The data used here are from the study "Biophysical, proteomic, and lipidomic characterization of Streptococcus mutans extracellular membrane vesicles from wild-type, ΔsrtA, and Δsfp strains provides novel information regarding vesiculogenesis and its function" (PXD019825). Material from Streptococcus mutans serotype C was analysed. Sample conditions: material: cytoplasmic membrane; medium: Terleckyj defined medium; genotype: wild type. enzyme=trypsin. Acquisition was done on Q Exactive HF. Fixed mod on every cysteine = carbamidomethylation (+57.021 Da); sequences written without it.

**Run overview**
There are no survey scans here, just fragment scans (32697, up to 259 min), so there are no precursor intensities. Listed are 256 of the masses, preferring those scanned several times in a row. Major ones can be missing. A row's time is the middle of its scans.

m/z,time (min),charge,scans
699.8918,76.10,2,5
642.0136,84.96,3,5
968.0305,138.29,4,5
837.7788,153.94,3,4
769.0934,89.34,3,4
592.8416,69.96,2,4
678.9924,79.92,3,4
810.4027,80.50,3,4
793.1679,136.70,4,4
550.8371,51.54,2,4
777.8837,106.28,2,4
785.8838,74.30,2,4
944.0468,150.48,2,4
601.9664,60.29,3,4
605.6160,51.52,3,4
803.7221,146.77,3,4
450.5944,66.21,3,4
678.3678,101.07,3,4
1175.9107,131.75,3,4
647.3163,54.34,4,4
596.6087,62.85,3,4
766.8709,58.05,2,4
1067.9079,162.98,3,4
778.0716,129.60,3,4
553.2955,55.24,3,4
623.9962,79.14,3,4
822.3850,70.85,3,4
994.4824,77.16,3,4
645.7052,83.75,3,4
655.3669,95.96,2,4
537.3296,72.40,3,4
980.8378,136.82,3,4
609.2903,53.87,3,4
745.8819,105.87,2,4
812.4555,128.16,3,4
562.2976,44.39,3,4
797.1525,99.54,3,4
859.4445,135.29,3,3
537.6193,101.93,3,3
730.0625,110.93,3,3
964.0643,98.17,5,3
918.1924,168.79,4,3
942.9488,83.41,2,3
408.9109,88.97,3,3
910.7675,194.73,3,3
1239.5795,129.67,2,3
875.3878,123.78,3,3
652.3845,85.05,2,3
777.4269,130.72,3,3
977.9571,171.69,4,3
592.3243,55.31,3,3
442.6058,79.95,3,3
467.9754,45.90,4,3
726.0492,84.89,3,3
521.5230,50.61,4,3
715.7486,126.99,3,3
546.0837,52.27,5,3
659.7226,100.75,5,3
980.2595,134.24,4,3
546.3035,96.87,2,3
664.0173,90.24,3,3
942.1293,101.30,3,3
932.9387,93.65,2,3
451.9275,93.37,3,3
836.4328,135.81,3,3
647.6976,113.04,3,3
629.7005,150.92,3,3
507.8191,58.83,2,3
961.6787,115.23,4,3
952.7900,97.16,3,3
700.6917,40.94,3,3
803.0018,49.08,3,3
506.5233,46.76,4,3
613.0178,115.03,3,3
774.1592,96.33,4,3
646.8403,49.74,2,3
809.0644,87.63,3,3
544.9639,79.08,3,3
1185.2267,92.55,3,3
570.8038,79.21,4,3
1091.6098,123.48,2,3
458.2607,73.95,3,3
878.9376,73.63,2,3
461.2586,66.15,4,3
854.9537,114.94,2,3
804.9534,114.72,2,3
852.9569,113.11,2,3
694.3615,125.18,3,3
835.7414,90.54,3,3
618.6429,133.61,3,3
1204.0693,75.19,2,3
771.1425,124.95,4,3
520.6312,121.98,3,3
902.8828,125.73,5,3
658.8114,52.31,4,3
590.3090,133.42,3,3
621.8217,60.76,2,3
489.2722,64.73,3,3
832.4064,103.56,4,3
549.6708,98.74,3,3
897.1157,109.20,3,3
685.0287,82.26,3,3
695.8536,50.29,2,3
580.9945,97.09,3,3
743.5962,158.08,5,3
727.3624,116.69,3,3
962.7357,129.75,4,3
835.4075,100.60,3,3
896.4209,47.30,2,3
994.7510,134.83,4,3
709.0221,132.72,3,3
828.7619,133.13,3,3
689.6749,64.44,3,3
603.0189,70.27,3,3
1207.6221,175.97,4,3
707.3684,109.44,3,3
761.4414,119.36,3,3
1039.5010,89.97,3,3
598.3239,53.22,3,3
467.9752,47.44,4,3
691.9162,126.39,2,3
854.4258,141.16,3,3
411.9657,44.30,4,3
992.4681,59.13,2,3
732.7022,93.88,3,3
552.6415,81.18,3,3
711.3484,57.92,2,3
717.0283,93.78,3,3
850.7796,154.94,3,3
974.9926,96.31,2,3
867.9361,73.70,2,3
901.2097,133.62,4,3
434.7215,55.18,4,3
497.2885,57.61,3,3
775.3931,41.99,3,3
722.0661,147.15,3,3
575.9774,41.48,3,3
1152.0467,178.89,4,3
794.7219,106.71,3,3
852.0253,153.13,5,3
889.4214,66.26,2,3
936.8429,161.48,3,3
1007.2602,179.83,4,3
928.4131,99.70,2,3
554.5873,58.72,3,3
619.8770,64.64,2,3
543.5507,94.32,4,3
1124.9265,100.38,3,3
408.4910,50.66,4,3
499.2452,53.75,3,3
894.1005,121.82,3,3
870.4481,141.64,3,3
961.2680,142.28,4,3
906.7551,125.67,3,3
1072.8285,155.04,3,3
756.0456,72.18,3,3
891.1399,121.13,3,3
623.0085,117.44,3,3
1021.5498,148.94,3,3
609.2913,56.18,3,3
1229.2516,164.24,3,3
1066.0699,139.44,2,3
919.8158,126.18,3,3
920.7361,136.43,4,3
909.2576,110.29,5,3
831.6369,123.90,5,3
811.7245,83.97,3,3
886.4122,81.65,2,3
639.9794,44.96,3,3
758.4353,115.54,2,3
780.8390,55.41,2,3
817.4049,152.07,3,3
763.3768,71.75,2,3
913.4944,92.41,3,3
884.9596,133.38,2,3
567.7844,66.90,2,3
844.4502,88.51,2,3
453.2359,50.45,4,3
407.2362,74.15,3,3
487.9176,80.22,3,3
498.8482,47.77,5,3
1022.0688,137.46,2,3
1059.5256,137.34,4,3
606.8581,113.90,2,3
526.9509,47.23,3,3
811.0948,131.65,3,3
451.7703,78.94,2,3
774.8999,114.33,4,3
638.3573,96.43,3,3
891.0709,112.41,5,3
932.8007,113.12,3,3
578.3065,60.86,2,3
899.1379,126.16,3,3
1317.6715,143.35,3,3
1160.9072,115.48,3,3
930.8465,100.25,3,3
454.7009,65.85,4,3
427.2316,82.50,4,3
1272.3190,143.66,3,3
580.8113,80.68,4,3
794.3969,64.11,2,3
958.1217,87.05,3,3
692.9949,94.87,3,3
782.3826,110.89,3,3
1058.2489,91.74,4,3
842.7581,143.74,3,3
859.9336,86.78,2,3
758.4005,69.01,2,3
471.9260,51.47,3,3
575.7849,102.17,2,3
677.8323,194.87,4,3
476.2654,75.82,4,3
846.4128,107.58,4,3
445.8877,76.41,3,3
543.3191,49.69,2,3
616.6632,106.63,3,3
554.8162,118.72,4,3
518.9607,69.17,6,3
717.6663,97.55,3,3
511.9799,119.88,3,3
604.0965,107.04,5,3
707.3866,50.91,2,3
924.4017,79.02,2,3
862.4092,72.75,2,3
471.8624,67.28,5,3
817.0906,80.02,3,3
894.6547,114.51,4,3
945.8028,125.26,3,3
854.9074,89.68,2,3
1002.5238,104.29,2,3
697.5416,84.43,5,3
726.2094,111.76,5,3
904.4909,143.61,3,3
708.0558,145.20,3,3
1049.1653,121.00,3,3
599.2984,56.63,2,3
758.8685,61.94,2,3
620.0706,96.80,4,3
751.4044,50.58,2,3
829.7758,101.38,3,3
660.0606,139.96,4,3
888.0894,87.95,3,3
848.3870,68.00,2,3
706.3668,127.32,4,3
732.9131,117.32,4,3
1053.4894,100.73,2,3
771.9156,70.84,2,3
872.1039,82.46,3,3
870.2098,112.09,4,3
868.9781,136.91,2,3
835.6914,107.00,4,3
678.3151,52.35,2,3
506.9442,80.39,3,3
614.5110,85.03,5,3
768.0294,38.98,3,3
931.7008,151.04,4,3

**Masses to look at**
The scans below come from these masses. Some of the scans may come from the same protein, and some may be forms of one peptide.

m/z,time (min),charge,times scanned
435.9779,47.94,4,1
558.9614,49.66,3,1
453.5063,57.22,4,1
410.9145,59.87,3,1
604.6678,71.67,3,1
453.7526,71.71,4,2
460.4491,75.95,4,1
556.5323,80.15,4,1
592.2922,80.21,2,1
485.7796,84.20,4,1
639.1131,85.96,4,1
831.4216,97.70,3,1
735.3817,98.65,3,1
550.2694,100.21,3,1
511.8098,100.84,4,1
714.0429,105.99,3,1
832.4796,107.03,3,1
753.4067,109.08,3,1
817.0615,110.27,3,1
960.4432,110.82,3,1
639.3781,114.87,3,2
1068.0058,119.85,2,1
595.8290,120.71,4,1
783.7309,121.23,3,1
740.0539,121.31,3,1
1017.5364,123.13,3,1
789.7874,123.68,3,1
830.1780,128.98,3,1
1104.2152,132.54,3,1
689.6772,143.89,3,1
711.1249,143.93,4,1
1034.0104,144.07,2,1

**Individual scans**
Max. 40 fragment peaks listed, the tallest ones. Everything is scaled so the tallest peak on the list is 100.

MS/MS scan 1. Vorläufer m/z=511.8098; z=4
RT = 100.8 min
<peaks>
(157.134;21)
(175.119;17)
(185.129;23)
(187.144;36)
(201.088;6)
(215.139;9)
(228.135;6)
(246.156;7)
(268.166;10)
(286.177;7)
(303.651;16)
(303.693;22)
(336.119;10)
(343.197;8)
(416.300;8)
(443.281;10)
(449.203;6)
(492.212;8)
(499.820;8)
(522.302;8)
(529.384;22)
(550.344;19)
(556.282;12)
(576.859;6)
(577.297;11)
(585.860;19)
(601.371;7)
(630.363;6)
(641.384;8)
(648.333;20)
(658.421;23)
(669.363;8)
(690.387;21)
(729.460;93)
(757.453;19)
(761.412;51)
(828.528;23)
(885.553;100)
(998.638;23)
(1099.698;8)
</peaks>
First choice: LKGDYLAIATLGVAEIIRK
Chance of being right: 99%
Source protein: Branched-chain amino acid ABC transporter permease (IGS65_000430, A0AAX1K2X5)
Peak assignments:
416.300	y3
529.384	y4
658.421	y5
729.460	y6
828.528	y7
885.553	y8
443.281	y8²⁺
998.638	y9
499.820	y9²⁺
1099.698	y10
550.344	y10²⁺
585.860	y11²⁺
577.297	b5
690.387	b6
761.412	b7
576.859	y11-H2O²⁺
157.134	internal-LA-CO
185.129	internal-LA
187.144	internal-TL-CO
201.088	internal-AE
215.139	internal-TL
228.135	internal-GVA
268.166	internal-IAT-H2O
286.177	internal-IAT
336.119	internal-GDY
343.197	internal-ATLG
449.203	internal-GDYL

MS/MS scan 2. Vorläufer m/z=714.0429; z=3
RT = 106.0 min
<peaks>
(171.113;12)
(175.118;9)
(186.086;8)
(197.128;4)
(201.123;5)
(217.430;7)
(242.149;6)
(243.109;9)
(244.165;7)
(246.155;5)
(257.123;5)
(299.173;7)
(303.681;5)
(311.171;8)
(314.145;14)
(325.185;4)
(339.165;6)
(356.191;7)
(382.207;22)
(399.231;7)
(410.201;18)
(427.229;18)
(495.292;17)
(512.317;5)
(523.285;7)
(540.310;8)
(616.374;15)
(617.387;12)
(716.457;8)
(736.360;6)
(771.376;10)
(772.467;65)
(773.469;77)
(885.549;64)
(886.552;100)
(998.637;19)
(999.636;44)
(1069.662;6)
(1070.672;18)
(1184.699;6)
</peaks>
First choice: not identified
Seems to contain ions of: LGANAILGVSIAVAR (2+), giving b2 171.113, y1 175.118, b3 242.149, y2 246.155, b4 356.191, b5 427.229, b6 540.310, y6 616.374, y8 772.467, y9 885.549, y10 998.637

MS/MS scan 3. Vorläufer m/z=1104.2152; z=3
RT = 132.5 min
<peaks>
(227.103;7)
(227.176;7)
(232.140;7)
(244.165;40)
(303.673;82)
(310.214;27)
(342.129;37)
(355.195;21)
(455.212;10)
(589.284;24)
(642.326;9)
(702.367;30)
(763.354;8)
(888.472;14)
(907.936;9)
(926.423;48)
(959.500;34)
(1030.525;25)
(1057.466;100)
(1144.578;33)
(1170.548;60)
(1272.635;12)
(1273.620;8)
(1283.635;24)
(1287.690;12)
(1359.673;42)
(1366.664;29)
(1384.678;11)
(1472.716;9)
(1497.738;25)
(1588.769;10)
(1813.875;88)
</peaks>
First choice: GLEKGDYYMIITLPEDLSQNAASVLTDEPK
Chance of being right: 99%
Source protein: YhgE/Pip domain-containing protein (IGS65_007450, A0AAX1K1U7)
Peak assignments:
244.165	y2
589.284	y5
702.367	y6
888.472	y8
959.500	y9
1030.525	y10
1144.578	y11
1272.635	y12
1359.673	y13
1813.875	y17
763.354	b7
926.423	b8
1057.466	b9
1170.548	b10
1283.635	b11
642.326	b11²⁺
1384.678	b12
1497.738	b13
355.195	y3-H2O
1366.664	b12-H2O
227.103	internal-PE
227.176	internal-II
342.129	internal-PED
455.212	internal-LPED

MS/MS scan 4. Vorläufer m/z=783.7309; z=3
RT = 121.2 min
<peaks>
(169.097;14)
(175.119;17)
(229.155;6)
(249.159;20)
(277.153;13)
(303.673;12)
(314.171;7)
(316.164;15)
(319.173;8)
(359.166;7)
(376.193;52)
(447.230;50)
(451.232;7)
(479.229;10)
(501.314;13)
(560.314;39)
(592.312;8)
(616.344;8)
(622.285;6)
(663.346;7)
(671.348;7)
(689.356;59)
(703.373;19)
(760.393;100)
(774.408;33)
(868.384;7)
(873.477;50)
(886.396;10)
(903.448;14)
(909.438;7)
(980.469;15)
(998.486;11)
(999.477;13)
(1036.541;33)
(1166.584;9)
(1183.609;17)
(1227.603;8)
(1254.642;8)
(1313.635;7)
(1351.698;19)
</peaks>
First choice: IYTETVGYAPAFYIAEIAGGSR
Chance of being right: 99%
Source protein: Galactokinase (galK, P96993)
Peak assignments:
175.119	y1
319.173	y3
376.193	y4
447.230	y5
560.314	y6
689.356	y7
760.393	y8
873.477	y9
1036.541	y10
1183.609	y11
592.312	y11²⁺
1254.642	y12
1351.698	y13
277.153	b2
998.486	b9
1313.635	b12
359.166	y4-NH3
671.348	y7-H2O
909.438	b8-H2O
980.469	b9-H2O
249.159	a2
169.097	internal-AP
314.171	internal-IAE
316.164	internal-PAF
479.229	internal-PAFY
663.346	internal-PAFYIA

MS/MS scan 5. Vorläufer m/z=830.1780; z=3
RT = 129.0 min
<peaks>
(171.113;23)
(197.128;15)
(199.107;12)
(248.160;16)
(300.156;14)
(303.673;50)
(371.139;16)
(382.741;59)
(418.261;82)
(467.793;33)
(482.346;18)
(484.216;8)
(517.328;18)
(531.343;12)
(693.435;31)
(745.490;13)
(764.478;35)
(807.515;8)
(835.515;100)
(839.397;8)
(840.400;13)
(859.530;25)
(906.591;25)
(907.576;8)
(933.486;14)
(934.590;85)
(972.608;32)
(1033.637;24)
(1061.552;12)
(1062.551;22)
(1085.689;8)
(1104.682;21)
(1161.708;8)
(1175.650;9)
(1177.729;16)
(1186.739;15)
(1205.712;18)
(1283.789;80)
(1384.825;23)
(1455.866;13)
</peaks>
First choice: RVIIPNAAVVATPTLINTLIGLTK
Chance of being right: 99%
Source protein: Amino acid ABC transporter permease (IGS65_005610, A0AAX1JZX6)
Peak assignments:
248.160	y2
418.261	y4
531.343	y5
745.490	y7
859.530	y8
972.608	y9
1085.689	y10
1186.739	y11
1283.789	y12
1384.825	y13
1455.866	y14
482.346	b4
693.435	b6
764.478	b7
382.741	b7²⁺
835.515	b8
934.590	b9
467.793	b9²⁺
1033.637	b10
517.328	b10²⁺
1104.682	b11
807.515	a8
906.591	a9
171.113	internal-AV
199.107	internal-TP
300.156	internal-TPT

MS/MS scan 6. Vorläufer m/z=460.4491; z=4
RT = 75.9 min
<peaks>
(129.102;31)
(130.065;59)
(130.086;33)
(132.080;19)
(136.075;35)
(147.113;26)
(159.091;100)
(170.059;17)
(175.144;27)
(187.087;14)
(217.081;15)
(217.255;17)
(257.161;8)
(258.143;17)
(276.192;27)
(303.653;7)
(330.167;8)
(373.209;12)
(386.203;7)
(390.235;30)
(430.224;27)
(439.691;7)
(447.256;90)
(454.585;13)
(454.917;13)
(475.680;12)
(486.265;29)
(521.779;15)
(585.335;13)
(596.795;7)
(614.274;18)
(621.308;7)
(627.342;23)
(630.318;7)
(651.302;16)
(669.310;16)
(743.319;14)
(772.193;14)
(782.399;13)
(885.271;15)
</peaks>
First choice: no peptide assigned

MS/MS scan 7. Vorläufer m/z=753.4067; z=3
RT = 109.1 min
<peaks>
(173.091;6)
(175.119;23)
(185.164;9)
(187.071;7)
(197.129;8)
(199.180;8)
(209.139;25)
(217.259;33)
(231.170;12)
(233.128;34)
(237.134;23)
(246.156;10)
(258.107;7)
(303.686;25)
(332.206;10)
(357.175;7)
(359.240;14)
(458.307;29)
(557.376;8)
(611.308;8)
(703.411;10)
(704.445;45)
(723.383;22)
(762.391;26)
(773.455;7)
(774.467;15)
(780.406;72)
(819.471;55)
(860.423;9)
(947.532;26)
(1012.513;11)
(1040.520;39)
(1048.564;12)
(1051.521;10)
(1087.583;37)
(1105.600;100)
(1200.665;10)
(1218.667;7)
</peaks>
First choice: HVLMELGPYLGTQDFVVIAR
Chance of being right: 99%
Source protein: Ribonuclease P protein component (rnpA, Q8DVX4)
Peak assignments:
175.119	y1
246.156	y2
359.240	y3
458.307	y4
557.376	y5
704.445	y6
819.471	y7
947.532	y8
1105.600	y10
237.134	b2
723.383	b6
780.406	b7
1040.520	b9
1087.583	y10-H2O
1200.665	y11-H2O
332.206	b3-H2O
762.391	b7-H2O
209.139	a2

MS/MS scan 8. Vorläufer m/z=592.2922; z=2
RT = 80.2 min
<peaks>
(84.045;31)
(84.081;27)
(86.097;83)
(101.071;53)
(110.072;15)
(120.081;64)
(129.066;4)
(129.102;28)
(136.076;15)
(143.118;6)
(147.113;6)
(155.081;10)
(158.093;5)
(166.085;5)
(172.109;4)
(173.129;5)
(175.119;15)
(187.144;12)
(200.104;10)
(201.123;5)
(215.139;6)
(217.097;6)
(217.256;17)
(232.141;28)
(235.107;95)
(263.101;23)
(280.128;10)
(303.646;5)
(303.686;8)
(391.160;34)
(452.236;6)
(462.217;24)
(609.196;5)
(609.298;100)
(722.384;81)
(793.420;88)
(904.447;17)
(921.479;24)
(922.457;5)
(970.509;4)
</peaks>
First choice: DFQAIFTEGR
Chance of being right: 99%
Source protein: Ribonuclease P protein component (rnpA, Q8DVX4)
Peak assignments:
175.119	y1
232.141	y2
609.298	y5
722.384	y6
793.420	y7
921.479	y8
263.101	b2
391.160	b3
158.093	y1-NH3
904.447	y8-NH3
452.236	y8-H2O²⁺
235.107	a2
172.109	internal-QA-CO
200.104	internal-QA
84.045	immonium E-H2O
86.097	immonium L/I
101.071	immonium Q
120.081	immonium F

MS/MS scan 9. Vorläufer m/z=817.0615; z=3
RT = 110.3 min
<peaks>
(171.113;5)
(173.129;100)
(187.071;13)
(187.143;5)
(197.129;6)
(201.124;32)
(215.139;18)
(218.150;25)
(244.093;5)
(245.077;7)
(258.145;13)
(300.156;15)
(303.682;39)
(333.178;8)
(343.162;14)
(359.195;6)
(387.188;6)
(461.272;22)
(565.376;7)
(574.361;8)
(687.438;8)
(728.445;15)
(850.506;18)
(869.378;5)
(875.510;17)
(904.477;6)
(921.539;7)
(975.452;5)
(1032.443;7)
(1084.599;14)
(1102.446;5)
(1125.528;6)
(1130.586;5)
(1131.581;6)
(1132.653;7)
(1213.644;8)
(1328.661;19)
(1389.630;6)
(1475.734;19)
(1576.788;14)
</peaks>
First choice: SLGELDEETFDEYAYLIKDAK
Chance of being right: 99%
Source protein: Galactokinase (galK, P96993)
Peak assignments:
218.150	y2
333.178	y3
461.272	y4
574.361	y5
687.438	y6
850.506	y7
921.539	y8
1084.599	y9
1213.644	y10
1328.661	y11
1475.734	y12
1576.788	y13
975.452	y16²⁺
201.124	b2
258.145	b3
387.188	b4
173.129	a2
359.195	a4
171.113	internal-LG
187.071	internal-GE
245.077	internal-DE
300.156	internal-LGE

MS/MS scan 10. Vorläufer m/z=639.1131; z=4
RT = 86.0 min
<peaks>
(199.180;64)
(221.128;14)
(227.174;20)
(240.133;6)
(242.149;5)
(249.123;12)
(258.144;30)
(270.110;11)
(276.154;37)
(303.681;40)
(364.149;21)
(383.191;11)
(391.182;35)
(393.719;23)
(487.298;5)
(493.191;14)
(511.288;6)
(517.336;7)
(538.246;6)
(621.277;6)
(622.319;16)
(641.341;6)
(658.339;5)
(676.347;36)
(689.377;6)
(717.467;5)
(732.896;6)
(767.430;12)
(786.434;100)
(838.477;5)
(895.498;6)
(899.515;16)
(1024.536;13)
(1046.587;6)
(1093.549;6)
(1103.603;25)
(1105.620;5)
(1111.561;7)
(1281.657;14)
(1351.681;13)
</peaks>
First choice: IILTRPAVEAGESLGFLPGDLKEK
Chance of being right: 90%
Source protein: PhoH-like protein (IGS65_000655, A0AAX1K2P1)
Peak assignments:
276.154	y2
517.336	y4
689.377	y6
786.434	y7
393.719	y7²⁺
899.515	y8
1046.587	y9
1103.603	y10
227.174	b2
258.144	y2-H2O
199.180	a2
270.110	internal-PGD
383.191	internal-LPGD
511.288	internal-PGDLK

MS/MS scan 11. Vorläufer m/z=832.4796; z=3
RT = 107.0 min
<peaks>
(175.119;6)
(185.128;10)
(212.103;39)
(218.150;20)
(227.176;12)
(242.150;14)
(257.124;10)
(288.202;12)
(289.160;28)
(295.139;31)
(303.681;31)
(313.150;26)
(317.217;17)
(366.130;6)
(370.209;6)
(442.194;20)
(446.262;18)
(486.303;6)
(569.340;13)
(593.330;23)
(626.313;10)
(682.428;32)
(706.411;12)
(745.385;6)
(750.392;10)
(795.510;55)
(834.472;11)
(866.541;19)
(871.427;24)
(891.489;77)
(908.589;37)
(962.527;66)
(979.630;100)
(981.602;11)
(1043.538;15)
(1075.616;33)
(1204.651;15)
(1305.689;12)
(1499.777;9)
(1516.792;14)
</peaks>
First choice: KAQQLLILAPNTELAGQIFEVAK
Chance of being right: 99%
Source protein: RNA helicase (SMU_1388, Q8DTF9)
Peak assignments:
218.150	y2
317.217	y3
446.262	y4
593.330	y5
706.411	y6
834.472	y7
891.489	y8
962.527	y9
1075.616	y10
1204.651	y11
1305.689	y12
1516.792	y14
569.340	b5
682.428	b6
795.510	b7
908.589	b8
979.630	b9
1499.777	y14-NH3
750.392	y14-NH3²⁺
185.128	internal-LA
212.103	internal-PN
227.176	internal-LL
242.150	internal-QL
257.124	internal-QQ
295.139	internal-PNT-H2O
313.150	internal-PNT
370.209	internal-QQL
442.194	internal-PNTE
626.313	internal-PNTELA

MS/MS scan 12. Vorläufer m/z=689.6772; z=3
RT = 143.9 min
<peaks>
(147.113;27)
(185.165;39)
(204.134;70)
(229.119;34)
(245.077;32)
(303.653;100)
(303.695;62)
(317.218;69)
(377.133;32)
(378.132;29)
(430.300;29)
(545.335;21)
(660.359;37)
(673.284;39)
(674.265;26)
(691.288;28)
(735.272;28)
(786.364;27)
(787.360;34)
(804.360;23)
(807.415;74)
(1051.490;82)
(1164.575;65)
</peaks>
First choice: MMNVNTIVLDEFDDLLGK
Chance of being right: 99%
Source protein: RNA helicase (SMU_1388, Q8DTF9)
Peak assignments:
147.113	y1
204.134	y2
317.218	y3
430.300	y4
545.335	y5
660.359	y6
807.415	y7
1051.490	y9
1164.575	y10
377.133	b3
691.288	b6
804.360	b7
245.077	b2-H2O
673.284	b6-H2O
674.265	b6-NH3
786.364	b7-H2O
229.119	internal-LD
378.132	internal-FDD

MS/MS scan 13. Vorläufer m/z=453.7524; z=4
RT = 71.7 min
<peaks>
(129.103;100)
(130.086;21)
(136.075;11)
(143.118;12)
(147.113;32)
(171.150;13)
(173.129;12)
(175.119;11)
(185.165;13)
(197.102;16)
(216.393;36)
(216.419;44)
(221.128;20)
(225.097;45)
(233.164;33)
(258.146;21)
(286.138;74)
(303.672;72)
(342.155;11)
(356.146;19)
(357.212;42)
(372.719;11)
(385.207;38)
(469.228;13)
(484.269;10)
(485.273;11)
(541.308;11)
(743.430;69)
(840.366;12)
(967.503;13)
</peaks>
First choice: N[Deamidated]GIVVTFISHPEELKK
Chance of being right: 85%
Source protein: RNA helicase (SMU_1388, Q8DTF9)
Peak assignments:
147.113	y1
743.430	y6
967.503	y8
286.138	b3
385.207	b4
484.269	b5
129.103	y1-H2O
130.086	y1-NH3
258.146	a3
357.212	a4
356.146	internal-PEE
469.228	internal-PEEL

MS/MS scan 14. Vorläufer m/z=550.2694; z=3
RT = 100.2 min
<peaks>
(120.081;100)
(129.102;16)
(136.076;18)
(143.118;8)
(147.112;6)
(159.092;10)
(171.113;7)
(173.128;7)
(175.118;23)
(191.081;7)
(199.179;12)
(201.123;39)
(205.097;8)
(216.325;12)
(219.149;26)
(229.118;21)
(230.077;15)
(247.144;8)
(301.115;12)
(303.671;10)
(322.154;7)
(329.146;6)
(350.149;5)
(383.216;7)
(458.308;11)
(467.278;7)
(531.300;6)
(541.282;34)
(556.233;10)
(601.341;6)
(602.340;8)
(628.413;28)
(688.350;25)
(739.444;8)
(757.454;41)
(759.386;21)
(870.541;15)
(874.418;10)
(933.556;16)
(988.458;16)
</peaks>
First choice: not identified

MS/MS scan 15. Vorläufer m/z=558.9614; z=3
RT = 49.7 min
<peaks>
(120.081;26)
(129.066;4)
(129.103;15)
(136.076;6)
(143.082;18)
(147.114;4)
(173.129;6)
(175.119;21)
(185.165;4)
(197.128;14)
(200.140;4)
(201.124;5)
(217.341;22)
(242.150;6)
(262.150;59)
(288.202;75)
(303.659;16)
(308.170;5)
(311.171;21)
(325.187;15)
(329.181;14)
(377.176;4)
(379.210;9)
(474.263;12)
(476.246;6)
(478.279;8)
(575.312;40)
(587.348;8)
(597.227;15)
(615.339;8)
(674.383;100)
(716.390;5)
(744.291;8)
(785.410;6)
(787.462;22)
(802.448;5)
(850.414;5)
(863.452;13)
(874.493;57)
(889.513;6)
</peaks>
First choice: KQELNQAFTHVFGR
Chance of being right: 90%
Source protein: Galactokinase (galK, P96993)
Peak assignments:
175.119	y1
379.210	y3
478.279	y4
615.339	y5
308.170	y5²⁺
716.390	y6
863.452	y7
120.081	immonium F
Probable second peptide in the scan: AAVSIVVVDSR (2+), giving b2 143.082, b3 242.150, y2 262.150, b4 329.181, y4 476.246, y6 674.383

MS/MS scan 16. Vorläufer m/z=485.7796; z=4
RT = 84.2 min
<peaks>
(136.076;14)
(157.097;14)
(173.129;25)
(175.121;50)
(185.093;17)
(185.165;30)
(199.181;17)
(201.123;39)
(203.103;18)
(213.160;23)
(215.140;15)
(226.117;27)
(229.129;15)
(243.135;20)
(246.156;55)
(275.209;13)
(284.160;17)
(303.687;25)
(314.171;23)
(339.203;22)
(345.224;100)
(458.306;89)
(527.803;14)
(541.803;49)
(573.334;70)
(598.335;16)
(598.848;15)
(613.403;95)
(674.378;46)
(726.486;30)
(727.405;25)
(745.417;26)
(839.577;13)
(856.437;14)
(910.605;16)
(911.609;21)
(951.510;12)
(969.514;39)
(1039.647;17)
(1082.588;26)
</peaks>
First choice: FKNHELSLLLATDLVAR
Chance of being right: 60%
Close rivals: FKNHEISLLLATDLVAR [35%]
The I/L forms fit the peaks equally well.
Source protein: RNA helicase (SMU_1388, Q8DTF9)
Peak assignments, assuming the first:
175.121	y1
246.156	y2
345.224	y3
458.306	y4
573.334	y5
674.378	y6
745.417	y7
856.437	b7
969.514	b8
1082.588	b9
541.803	b9²⁺
598.335	b10²⁺
229.129	y2-NH3
727.405	y7-H2O
951.510	b8-H2O
173.129	internal-LS-CO
185.165	internal-LV-CO
201.123	internal-LS
213.160	internal-LV
215.140	internal-EL-CO
243.135	internal-EL
Probable second peptide in the scan: TTVLEAILPQLKK (3+), giving b2 203.103, y2 275.209, y5 613.403, y6 726.486, y8 910.605, y9 1039.647

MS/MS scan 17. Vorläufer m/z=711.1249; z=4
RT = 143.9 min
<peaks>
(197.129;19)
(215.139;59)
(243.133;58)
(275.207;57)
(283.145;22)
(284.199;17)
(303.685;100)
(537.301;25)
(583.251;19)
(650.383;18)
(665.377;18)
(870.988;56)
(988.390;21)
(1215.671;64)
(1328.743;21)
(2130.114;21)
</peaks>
First choice: FYSANFEELGIIEISLDHLIFN[Deamidated]KK
Chance of being right: 90%
Source protein: Galactokinase (galK, P96993)
Peak assignments:
275.207	y2
537.301	y4
650.383	y5
1215.671	y10
1328.743	y11
870.988	y15²⁺
583.251	b5
988.390	b8
283.145	a2
215.139	internal-EL-CO
243.133	internal-EL

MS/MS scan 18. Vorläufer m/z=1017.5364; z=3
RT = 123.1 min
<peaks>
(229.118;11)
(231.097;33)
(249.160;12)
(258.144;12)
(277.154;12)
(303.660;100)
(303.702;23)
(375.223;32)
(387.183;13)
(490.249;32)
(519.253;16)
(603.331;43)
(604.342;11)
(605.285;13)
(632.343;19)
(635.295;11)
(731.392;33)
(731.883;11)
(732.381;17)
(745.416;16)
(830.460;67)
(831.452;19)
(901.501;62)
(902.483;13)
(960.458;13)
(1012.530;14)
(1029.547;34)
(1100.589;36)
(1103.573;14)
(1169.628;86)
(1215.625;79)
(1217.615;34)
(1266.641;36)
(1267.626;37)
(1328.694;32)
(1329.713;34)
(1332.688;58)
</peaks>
First choice: not identified

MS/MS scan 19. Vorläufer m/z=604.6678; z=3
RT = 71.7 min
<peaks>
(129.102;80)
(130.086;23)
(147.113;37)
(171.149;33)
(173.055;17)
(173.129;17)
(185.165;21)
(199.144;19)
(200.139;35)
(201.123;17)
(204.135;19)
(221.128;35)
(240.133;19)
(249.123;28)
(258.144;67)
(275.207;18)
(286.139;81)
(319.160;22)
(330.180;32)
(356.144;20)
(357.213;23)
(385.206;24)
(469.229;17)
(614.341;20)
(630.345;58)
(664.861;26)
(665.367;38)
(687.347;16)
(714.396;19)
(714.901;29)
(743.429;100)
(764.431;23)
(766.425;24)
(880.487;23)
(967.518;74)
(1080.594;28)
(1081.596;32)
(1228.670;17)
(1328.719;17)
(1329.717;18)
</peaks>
The same neutral mass as scan 13, in a different charge state and at about the same time. The peaks in common include scan 13's b3, b4, y1, y6 and y8.
First choice: N[Deamidated]GIVVTFISHPEELKK
Chance of being right: 95%
Source protein: RNA helicase (SMU_1388, Q8DTF9)
Peak assignments:
147.113	y1
275.207	y2
743.429	y6
880.487	y7
967.518	y8
1080.594	y9
614.341	y10²⁺
1328.719	y11
664.861	y11²⁺
714.396	y12²⁺
173.055	b2
286.139	b3
385.206	b4
129.102	y1-H2O
130.086	y1-NH3
258.144	a3
357.213	a4
171.149	internal-VV-CO
173.129	internal-VT-CO
199.144	internal-VV
201.123	internal-VT
221.128	internal-TF-CO
249.123	internal-TF
356.144	internal-PEE
469.229	internal-PEEL
665.367	y11²⁺ M+1
714.901	y12²⁺ M+1
1081.596	y9 M+1
1329.717	y11 M+1

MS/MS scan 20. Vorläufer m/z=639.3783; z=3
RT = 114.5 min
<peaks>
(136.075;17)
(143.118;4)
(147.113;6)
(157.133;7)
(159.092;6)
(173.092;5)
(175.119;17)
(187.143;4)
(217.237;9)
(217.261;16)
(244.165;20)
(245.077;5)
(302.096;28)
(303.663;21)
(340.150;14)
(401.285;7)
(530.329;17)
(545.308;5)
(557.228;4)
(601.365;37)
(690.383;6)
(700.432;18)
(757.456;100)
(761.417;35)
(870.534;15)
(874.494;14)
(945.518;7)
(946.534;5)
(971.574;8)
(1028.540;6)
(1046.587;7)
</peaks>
Relative to scan 1, this peptide measures about 128.10 Da lighter. Shared peaks include that scan's b6 and b7. Shifted by that mass: scan 1's y4 to 401.285 (y3 here), y5 to 530.329 (y4 here), y6 to 601.365 (y5 here), y7 to 700.432 (y6 here), y8 to 757.456 (y7 here).
First choice: LKGDYLAIATLGVAEIIR
Chance of being right: 99%
Source protein: Branched-chain amino acid ABC transporter permease (IGS65_000430, A0AAX1K2X5)
Peak assignments:
175.119	y1
401.285	y3
530.329	y4
601.365	y5
700.432	y6
757.456	y7
870.534	y8
971.574	y9
690.383	b6
761.417	b7
874.494	b8
1046.587	b10
173.092	internal-AT
136.075	immonium Y

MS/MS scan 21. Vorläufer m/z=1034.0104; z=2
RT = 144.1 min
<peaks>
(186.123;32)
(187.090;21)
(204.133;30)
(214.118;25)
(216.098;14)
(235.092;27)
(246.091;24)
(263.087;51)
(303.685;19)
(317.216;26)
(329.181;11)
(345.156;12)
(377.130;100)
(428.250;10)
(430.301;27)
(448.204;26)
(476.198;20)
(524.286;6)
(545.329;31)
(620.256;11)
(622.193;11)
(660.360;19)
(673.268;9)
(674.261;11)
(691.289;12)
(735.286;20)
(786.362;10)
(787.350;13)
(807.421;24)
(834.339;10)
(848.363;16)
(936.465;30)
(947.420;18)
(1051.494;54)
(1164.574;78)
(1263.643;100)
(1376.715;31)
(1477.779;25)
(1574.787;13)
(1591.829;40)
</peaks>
Same neutral mass as scan 12, at another charge and at about the same time. Shared peaks include that scan's y2, y3, y4, y5, y6, y7, y9 and y10.
First choice: MMNVNTIVLDEFDDLLGK
Chance of being right: 99%
Source protein: RNA helicase (SMU_1388, Q8DTF9)
Peak assignments:
204.133	y2
317.216	y3
430.301	y4
545.329	y5
660.360	y6
807.421	y7
936.465	y8
1051.494	y9
1164.574	y10
1263.643	y11
1376.715	y12
1477.779	y13
1591.829	y14
263.087	b2
377.130	b3
476.198	b4
691.289	b6
186.123	y2-H2O
1574.787	y14-NH3
673.268	b6-H2O
674.261	b6-NH3
786.362	b7-H2O
787.350	b7-NH3
235.092	a2
448.204	a4
214.118	internal-NV
216.098	internal-NT
246.091	internal-MN
329.181	internal-NTI
345.156	internal-MNV
428.250	internal-VNTI

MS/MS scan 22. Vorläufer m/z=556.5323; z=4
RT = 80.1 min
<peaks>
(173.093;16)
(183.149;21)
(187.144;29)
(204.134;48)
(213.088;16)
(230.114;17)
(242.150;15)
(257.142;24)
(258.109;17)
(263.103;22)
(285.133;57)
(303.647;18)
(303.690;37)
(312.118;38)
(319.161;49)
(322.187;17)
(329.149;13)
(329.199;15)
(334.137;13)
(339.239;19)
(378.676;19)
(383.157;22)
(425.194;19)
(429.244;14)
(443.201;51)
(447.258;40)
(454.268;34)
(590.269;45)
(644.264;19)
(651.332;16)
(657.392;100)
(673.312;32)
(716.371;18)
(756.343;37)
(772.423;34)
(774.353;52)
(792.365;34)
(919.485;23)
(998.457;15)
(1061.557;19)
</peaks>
First choice: HFSAFTTIQEAAFDPIKN[Deamidated]GK
Chance of being right: 99%
Source protein: RNA helicase (SMU_1388, Q8DTF9)
Peak assignments:
204.134	y2
319.161	y3
447.258	y4
657.392	y6
329.199	y6²⁺
772.423	y7
919.485	y8
1061.557	y10
716.371	y13²⁺
285.133	b2
443.201	b4
590.269	b5
792.365	b7
429.244	y4-H2O
425.194	b4-H2O
673.312	b6-H2O
774.353	b7-H2O
257.142	a2
213.088	internal-DP
230.114	internal-QE-CO
242.150	internal-IQ
258.109	internal-QE
263.103	internal-FD
334.137	internal-AFD
339.239	internal-PIK
454.268	internal-DPIK

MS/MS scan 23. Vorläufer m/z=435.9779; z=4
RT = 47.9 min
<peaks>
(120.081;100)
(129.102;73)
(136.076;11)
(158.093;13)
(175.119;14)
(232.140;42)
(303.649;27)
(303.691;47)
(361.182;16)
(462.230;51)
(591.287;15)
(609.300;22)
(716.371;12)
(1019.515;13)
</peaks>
Relative to scan 8, the neutral mass is about 557.31 Da heavier. Recurring here: scan 8's y1, y2 and y5.
First choice: VKSDKDFQAIFTEGR
Chance of being right: 90%
Source protein: Ribonuclease P protein component (rnpA, Q8DVX4)
Peak assignments:
175.119	y1
232.140	y2
361.182	y3
462.230	y4
609.300	y5
1019.515	b9
158.093	y1-NH3
591.287	y5-H2O
120.081	immonium F

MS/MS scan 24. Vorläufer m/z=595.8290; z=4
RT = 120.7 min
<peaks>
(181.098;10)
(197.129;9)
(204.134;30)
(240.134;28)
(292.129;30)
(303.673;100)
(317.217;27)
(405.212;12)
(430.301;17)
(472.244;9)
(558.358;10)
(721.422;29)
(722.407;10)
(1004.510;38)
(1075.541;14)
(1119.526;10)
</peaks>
First choice: EKVDPYLRPVYDALYQILGK
Chance of being right: 90%
Source protein: PhoH-like protein (IGS65_000655, A0AAX1K2P1)
Peak assignments:
204.134	y2
317.217	y3
430.301	y4
558.358	y5
721.422	y6
240.134	b2-H2O
405.212	internal-LYQ

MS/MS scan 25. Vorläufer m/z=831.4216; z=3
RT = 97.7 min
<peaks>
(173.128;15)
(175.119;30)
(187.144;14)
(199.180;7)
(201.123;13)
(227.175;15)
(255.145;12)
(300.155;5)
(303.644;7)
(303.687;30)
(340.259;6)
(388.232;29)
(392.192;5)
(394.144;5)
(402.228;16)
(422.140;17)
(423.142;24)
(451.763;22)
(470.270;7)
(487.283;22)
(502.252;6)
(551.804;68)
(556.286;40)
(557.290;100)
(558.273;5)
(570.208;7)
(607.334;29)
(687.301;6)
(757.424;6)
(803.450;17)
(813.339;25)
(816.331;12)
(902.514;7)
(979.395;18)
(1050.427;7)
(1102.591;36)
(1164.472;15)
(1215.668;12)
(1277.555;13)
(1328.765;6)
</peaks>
First choice: DVVRHPVVAEIINAYEESTDVH
Chance of being right: 99%
Source protein: PhoH-like protein (IGS65_000655, A0AAX1K2P1)
Peak assignments:
255.145	y2
687.301	y6
816.331	y7
979.395	y8
1050.427	y9
1164.472	y10
1277.555	y11
470.270	b4
607.334	b5
803.450	b7
402.228	b7²⁺
902.514	b8
451.763	b8²⁺
487.283	b9²⁺
1102.591	b10
551.804	b10²⁺
1215.668	b11
1328.765	b12
757.424	b14²⁺
199.180	internal-II-CO
227.175	internal-II
300.155	internal-VAE

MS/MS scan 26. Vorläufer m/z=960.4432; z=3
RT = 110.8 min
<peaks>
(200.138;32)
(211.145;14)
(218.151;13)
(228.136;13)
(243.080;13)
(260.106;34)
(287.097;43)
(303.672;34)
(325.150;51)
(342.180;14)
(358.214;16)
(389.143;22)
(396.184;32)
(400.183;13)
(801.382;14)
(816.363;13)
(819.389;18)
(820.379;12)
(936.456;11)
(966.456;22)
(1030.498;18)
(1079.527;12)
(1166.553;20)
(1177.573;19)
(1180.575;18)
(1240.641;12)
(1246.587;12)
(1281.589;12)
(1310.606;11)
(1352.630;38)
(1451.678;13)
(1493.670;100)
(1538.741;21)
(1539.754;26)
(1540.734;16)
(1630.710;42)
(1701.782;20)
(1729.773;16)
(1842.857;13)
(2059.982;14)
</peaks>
First choice: MQEYSVEVALVHPDDMVNLFGSNER
Chance of being right: 90%
Source protein: PhoH-like protein (IGS65_000655, A0AAX1K2P1)
Peak assignments:
936.456	y8
1166.553	y10
1281.589	y11
1493.670	y13
1630.710	y14
1729.773	y15
1842.857	y16
1310.606	y23²⁺
260.106	b2
389.143	b3
400.183	y3-H2O
243.080	b2-NH3

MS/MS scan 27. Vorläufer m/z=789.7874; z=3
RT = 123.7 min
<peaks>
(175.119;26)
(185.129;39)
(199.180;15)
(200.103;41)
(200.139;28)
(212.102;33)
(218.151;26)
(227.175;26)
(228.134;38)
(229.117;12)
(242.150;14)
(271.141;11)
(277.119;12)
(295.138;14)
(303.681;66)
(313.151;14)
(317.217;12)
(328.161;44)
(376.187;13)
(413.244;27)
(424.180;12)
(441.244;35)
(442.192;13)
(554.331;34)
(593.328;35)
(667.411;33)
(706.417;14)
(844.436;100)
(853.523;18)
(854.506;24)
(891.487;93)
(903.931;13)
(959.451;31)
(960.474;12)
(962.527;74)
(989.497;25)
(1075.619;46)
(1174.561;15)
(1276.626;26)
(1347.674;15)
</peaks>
Compared with scan 11, the neutral mass is about 128.08 Da lighter. Shared peaks include scan 11's y2, y3, y5, y6, y8, y9 and y10.
First choice: AQQLLILAPNTELAGQIFEVAK
Chance of being right: 90%
Source protein: RNA helicase (SMU_1388, Q8DTF9)
Peak assignments:
218.151	y2
317.217	y3
593.328	y5
706.417	y6
891.487	y8
962.527	y9
1075.619	y10
200.103	b2
328.161	b3
441.244	b4
554.331	b5
667.411	b6
200.139	y2-H2O
185.129	internal-LA
199.180	internal-LL-CO
212.102	internal-PN
227.175	internal-LL
229.117	internal-EV
242.150	internal-QL
277.119	internal-FE
295.138	internal-PNT-H2O
313.151	internal-PNT
376.187	internal-FEV
442.192	internal-PNTE

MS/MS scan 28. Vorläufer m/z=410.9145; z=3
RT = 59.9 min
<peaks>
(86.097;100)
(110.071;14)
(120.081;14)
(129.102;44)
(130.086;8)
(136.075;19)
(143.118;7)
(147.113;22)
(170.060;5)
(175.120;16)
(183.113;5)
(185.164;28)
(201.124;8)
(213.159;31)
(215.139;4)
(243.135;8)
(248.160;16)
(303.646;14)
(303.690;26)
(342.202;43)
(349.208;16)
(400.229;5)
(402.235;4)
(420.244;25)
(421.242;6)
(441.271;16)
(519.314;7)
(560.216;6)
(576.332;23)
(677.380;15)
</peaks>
First choice: VLEVITGVATTK
Chance of being right: 99%
Source protein: Asp23/Gls24 family envelope stress response protein (IGS65_009225, A0AAX1K5B7)
Peak assignments:
147.113	y1
248.160	y2
349.208	y3
420.244	y4
519.314	y5
576.332	y6
677.380	y7
213.159	b2
342.202	b3
441.271	b4
129.102	y1-H2O
130.086	y1-NH3
402.235	y4-H2O
185.164	a2
215.139	internal-IT
243.135	internal-LE
86.097	immonium L/I

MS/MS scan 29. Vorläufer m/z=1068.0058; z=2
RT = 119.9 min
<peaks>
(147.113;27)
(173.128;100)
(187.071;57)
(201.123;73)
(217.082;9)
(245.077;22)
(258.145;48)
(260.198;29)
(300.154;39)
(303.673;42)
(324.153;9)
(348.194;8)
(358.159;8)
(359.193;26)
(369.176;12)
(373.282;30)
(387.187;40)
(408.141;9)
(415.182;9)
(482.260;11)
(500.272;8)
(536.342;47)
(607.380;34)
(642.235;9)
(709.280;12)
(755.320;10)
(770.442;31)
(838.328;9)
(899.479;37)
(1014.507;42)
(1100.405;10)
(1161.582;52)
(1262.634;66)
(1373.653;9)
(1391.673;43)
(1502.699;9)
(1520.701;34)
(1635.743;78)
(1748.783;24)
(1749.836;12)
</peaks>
Against scan 9, the neutral mass is about 314.17 Da lighter. The peaks in common include scan 9's b2, b3 and b4. Shifted by that mass: scan 9's y5 to 260.198 (y2 here), y6 to 373.282 (y3 here), y7 to 536.342 (y4 here), y8 to 607.380 (y5 here), y9 to 770.442 (y6 here).
First choice: SLGELDEETFDEYAYLIK
Chance of being right: 99%
Source protein: Galactokinase (galK, P96993)
Peak assignments:
147.113	y1
260.198	y2
373.282	y3
536.342	y4
607.380	y5
770.442	y6
899.479	y7
1014.507	y8
1161.582	y9
1262.634	y10
1391.673	y11
1520.701	y12
1635.743	y13
201.123	b2
258.145	b3
387.187	b4
500.272	b5
1373.653	y11-H2O
1502.699	y12-H2O
369.176	b4-H2O
482.260	b5-H2O
173.128	a2
359.193	a4
187.071	internal-GE
217.082	internal-DE-CO
245.077	internal-DE
300.154	internal-LGE
348.194	internal-AYL
358.159	internal-ELD
408.141	internal-DEY
415.182	internal-GELD

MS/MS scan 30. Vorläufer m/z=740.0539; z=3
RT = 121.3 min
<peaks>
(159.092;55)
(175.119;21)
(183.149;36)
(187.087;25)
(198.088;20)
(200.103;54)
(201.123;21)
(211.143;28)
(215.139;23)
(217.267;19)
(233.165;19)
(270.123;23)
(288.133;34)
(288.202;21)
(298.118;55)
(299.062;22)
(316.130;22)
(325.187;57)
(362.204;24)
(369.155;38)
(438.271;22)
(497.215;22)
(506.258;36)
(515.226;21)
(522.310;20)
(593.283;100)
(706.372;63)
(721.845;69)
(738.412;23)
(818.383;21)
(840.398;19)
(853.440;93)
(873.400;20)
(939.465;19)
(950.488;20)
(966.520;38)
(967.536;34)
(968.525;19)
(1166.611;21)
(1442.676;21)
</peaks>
First choice: EWAQPLNLTAQLFLSGSSQK
Chance of being right: 90%
Source protein: RNA helicase (SMU_1388, Q8DTF9)
Peak assignments:
362.204	y3
506.258	y5
593.283	y6
706.372	y7
853.440	y8
966.520	y9
316.130	b2
515.226	b4
298.118	b2-H2O
369.155	b3-H2O
497.215	b4-H2O
288.133	a2
183.149	internal-PL-CO
200.103	internal-AQ
201.123	internal-LS
211.143	internal-PL
215.139	internal-LT
325.187	internal-PLN
438.271	internal-PLNL
159.092	immonium W

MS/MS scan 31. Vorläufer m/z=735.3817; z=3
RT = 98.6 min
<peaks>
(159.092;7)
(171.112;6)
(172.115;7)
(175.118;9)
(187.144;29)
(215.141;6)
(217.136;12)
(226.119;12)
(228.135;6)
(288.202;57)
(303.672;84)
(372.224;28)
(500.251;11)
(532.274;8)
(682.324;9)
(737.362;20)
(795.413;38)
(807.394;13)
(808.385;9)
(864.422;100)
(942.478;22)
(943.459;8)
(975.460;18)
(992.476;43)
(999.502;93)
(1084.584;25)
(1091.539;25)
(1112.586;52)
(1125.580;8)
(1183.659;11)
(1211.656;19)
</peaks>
First choice: RPQDQGLFGIVQGAGFEDLR picked at isotope +1
Chance of being right: 90%
Source protein: Queuine tRNA-ribosyltransferase (tgt, Q8DVZ3)
Peak assignments:
175.118	y1
288.202	y2
532.274	y4
807.394	y7
864.422	y8
992.476	y9
1091.539	y10
682.324	b6
795.413	b7
942.478	b8
999.502	b9
500.251	b9²⁺
1112.586	b10
1211.656	b11
975.460	y9-NH3
1084.584	a10
1183.659	a11
171.112	internal-GL
226.119	internal-PQ
228.135	internal-VQ

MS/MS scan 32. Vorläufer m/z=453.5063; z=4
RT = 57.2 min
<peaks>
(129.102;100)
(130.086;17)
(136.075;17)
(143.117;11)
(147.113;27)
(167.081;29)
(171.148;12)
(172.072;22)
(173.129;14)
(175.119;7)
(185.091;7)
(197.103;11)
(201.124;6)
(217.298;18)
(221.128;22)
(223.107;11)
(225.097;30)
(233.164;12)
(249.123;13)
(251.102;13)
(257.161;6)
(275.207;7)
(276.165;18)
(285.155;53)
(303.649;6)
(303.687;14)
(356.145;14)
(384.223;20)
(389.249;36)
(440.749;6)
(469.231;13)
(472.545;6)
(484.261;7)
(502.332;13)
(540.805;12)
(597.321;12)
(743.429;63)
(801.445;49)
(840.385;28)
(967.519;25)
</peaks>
Relative to scan 13, this peptide measures about 0.98 Da lighter. Shared peaks include that scan's y1, y6 and y8. Moved by the same mass: scan 13's b3 to 285.155, b4 to 384.223.
First choice: NGIVVTFISHPEELKK
Chance of being right: 99%
Source protein: RNA helicase (SMU_1388, Q8DTF9)
Peak assignments:
147.113	y1
275.207	y2
743.429	y6
440.749	y7²⁺
967.519	y8
484.261	y8²⁺
540.805	y9²⁺
172.072	b2
285.155	b3
384.223	b4
129.102	y1-H2O
130.086	y1-NH3
257.161	a3
356.145	internal-PEE
469.231	internal-PEEL
597.321	internal-PEELK

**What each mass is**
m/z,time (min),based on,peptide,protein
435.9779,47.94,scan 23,VKSDKDFQAIFTEGR,rnpA
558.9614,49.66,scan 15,KQELNQAFTHVFGR,galK
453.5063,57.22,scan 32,NGIVVTFISHPEELKK,RNA helicase (Q8DTF9)
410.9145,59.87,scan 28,VLEVITGVATTK,Asp23/Gls24 family envelope stress response protein (A0AAX1K5B7)
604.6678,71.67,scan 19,N[Deamidated]GIVVTFISHPEELKK,RNA helicase (Q8DTF9)
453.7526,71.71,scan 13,N[Deamidated]GIVVTFISHPEELKK,RNA helicase (Q8DTF9)
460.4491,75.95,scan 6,unlabelled,-
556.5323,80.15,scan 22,HFSAFTTIQEAAFDPIKN[Deamidated]GK,RNA helicase (Q8DTF9)
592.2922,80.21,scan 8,DFQAIFTEGR,rnpA
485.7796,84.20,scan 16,FKNHELSLLLATDLVAR (I or L uncertain),RNA helicase (Q8DTF9)
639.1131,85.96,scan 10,IILTRPAVEAGESLGFLPGDLKEK,PhoH-like protein (A0AAX1K2P1)
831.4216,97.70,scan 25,DVVRHPVVAEIINAYEESTDVH,PhoH-like protein (A0AAX1K2P1)
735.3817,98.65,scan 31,RPQDQGLFGIVQGAGFEDLR picked at isotope +1,tgt
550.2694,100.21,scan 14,unlabelled,-
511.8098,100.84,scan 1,LKGDYLAIATLGVAEIIRK,Branched-chain amino acid ABC transporter permease (A0AAX1K2X5)
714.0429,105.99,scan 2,unlabelled,-
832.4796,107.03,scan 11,KAQQLLILAPNTELAGQIFEVAK,RNA helicase (Q8DTF9)
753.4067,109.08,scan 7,HVLMELGPYLGTQDFVVIAR,rnpA
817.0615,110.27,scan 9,SLGELDEETFDEYAYLIKDAK,galK
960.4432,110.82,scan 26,MQEYSVEVALVHPDDMVNLFGSNER,PhoH-like protein (A0AAX1K2P1)
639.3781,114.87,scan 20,LKGDYLAIATLGVAEIIR,Branched-chain amino acid ABC transporter permease (A0AAX1K2X5)
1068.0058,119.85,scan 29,SLGELDEETFDEYAYLIK,galK
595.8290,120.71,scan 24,EKVDPYLRPVYDALYQILGK,PhoH-like protein (A0AAX1K2P1)
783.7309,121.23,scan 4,IYTETVGYAPAFYIAEIAGGSR,galK
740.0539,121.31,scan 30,EWAQPLNLTAQLFLSGSSQK,RNA helicase (Q8DTF9)
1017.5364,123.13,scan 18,unlabelled,-
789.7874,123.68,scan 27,AQQLLILAPNTELAGQIFEVAK,RNA helicase (Q8DTF9)
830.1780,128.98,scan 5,RVIIPNAAVVATPTLINTLIGLTK,Amino acid ABC transporter permease (A0AAX1JZX6)
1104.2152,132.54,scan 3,GLEKGDYYMIITLPEDLSQNAASVLTDEPK,YhgE/Pip domain-containing protein (A0AAX1K1U7)
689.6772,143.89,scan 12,MMNVNTIVLDEFDDLLGK,RNA helicase (Q8DTF9)
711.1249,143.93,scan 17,FYSANFEELGIIEISLDHLIFN[Deamidated]KK,galK
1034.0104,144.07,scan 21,MMNVNTIVLDEFDDLLGK,RNA helicase (Q8DTF9)

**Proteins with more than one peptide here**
- Scans 1 and 20: 2 peptides of Branched-chain amino acid ABC transporter permease (IGS65_000430, A0AAX1K2X5). These scans cover residues 115-133 of its 318 residues.
- Scans 4, 9, 15, 17 and 29: 5 peptides of Galactokinase (galK, P96993). These scans cover residues 3-16, 65-88, 246-266 and 364-385 of its 390 residues.
- Scans 7, 8 and 23: 3 peptides of Ribonuclease P protein component (rnpA, Q8DVX4). These scans cover residues 7-21 and 65-84 of its 119 residues.
- Scans 10, 24, 25 and 26: 4 peptides of PhoH-like protein (IGS65_000655, A0AAX1K2P1). These scans cover residues 1-25, 162-203 and 300-321 of its 321 residues.
- Scans 11, 12, 13, 16, 19, 21, 22, 27, 30 and 32: 7 peptides of RNA helicase (SMU_1388, Q8DTF9). These scans cover residues 17-36, 64-106, 137-154, 274-290 and 325-340 of its 360 residues.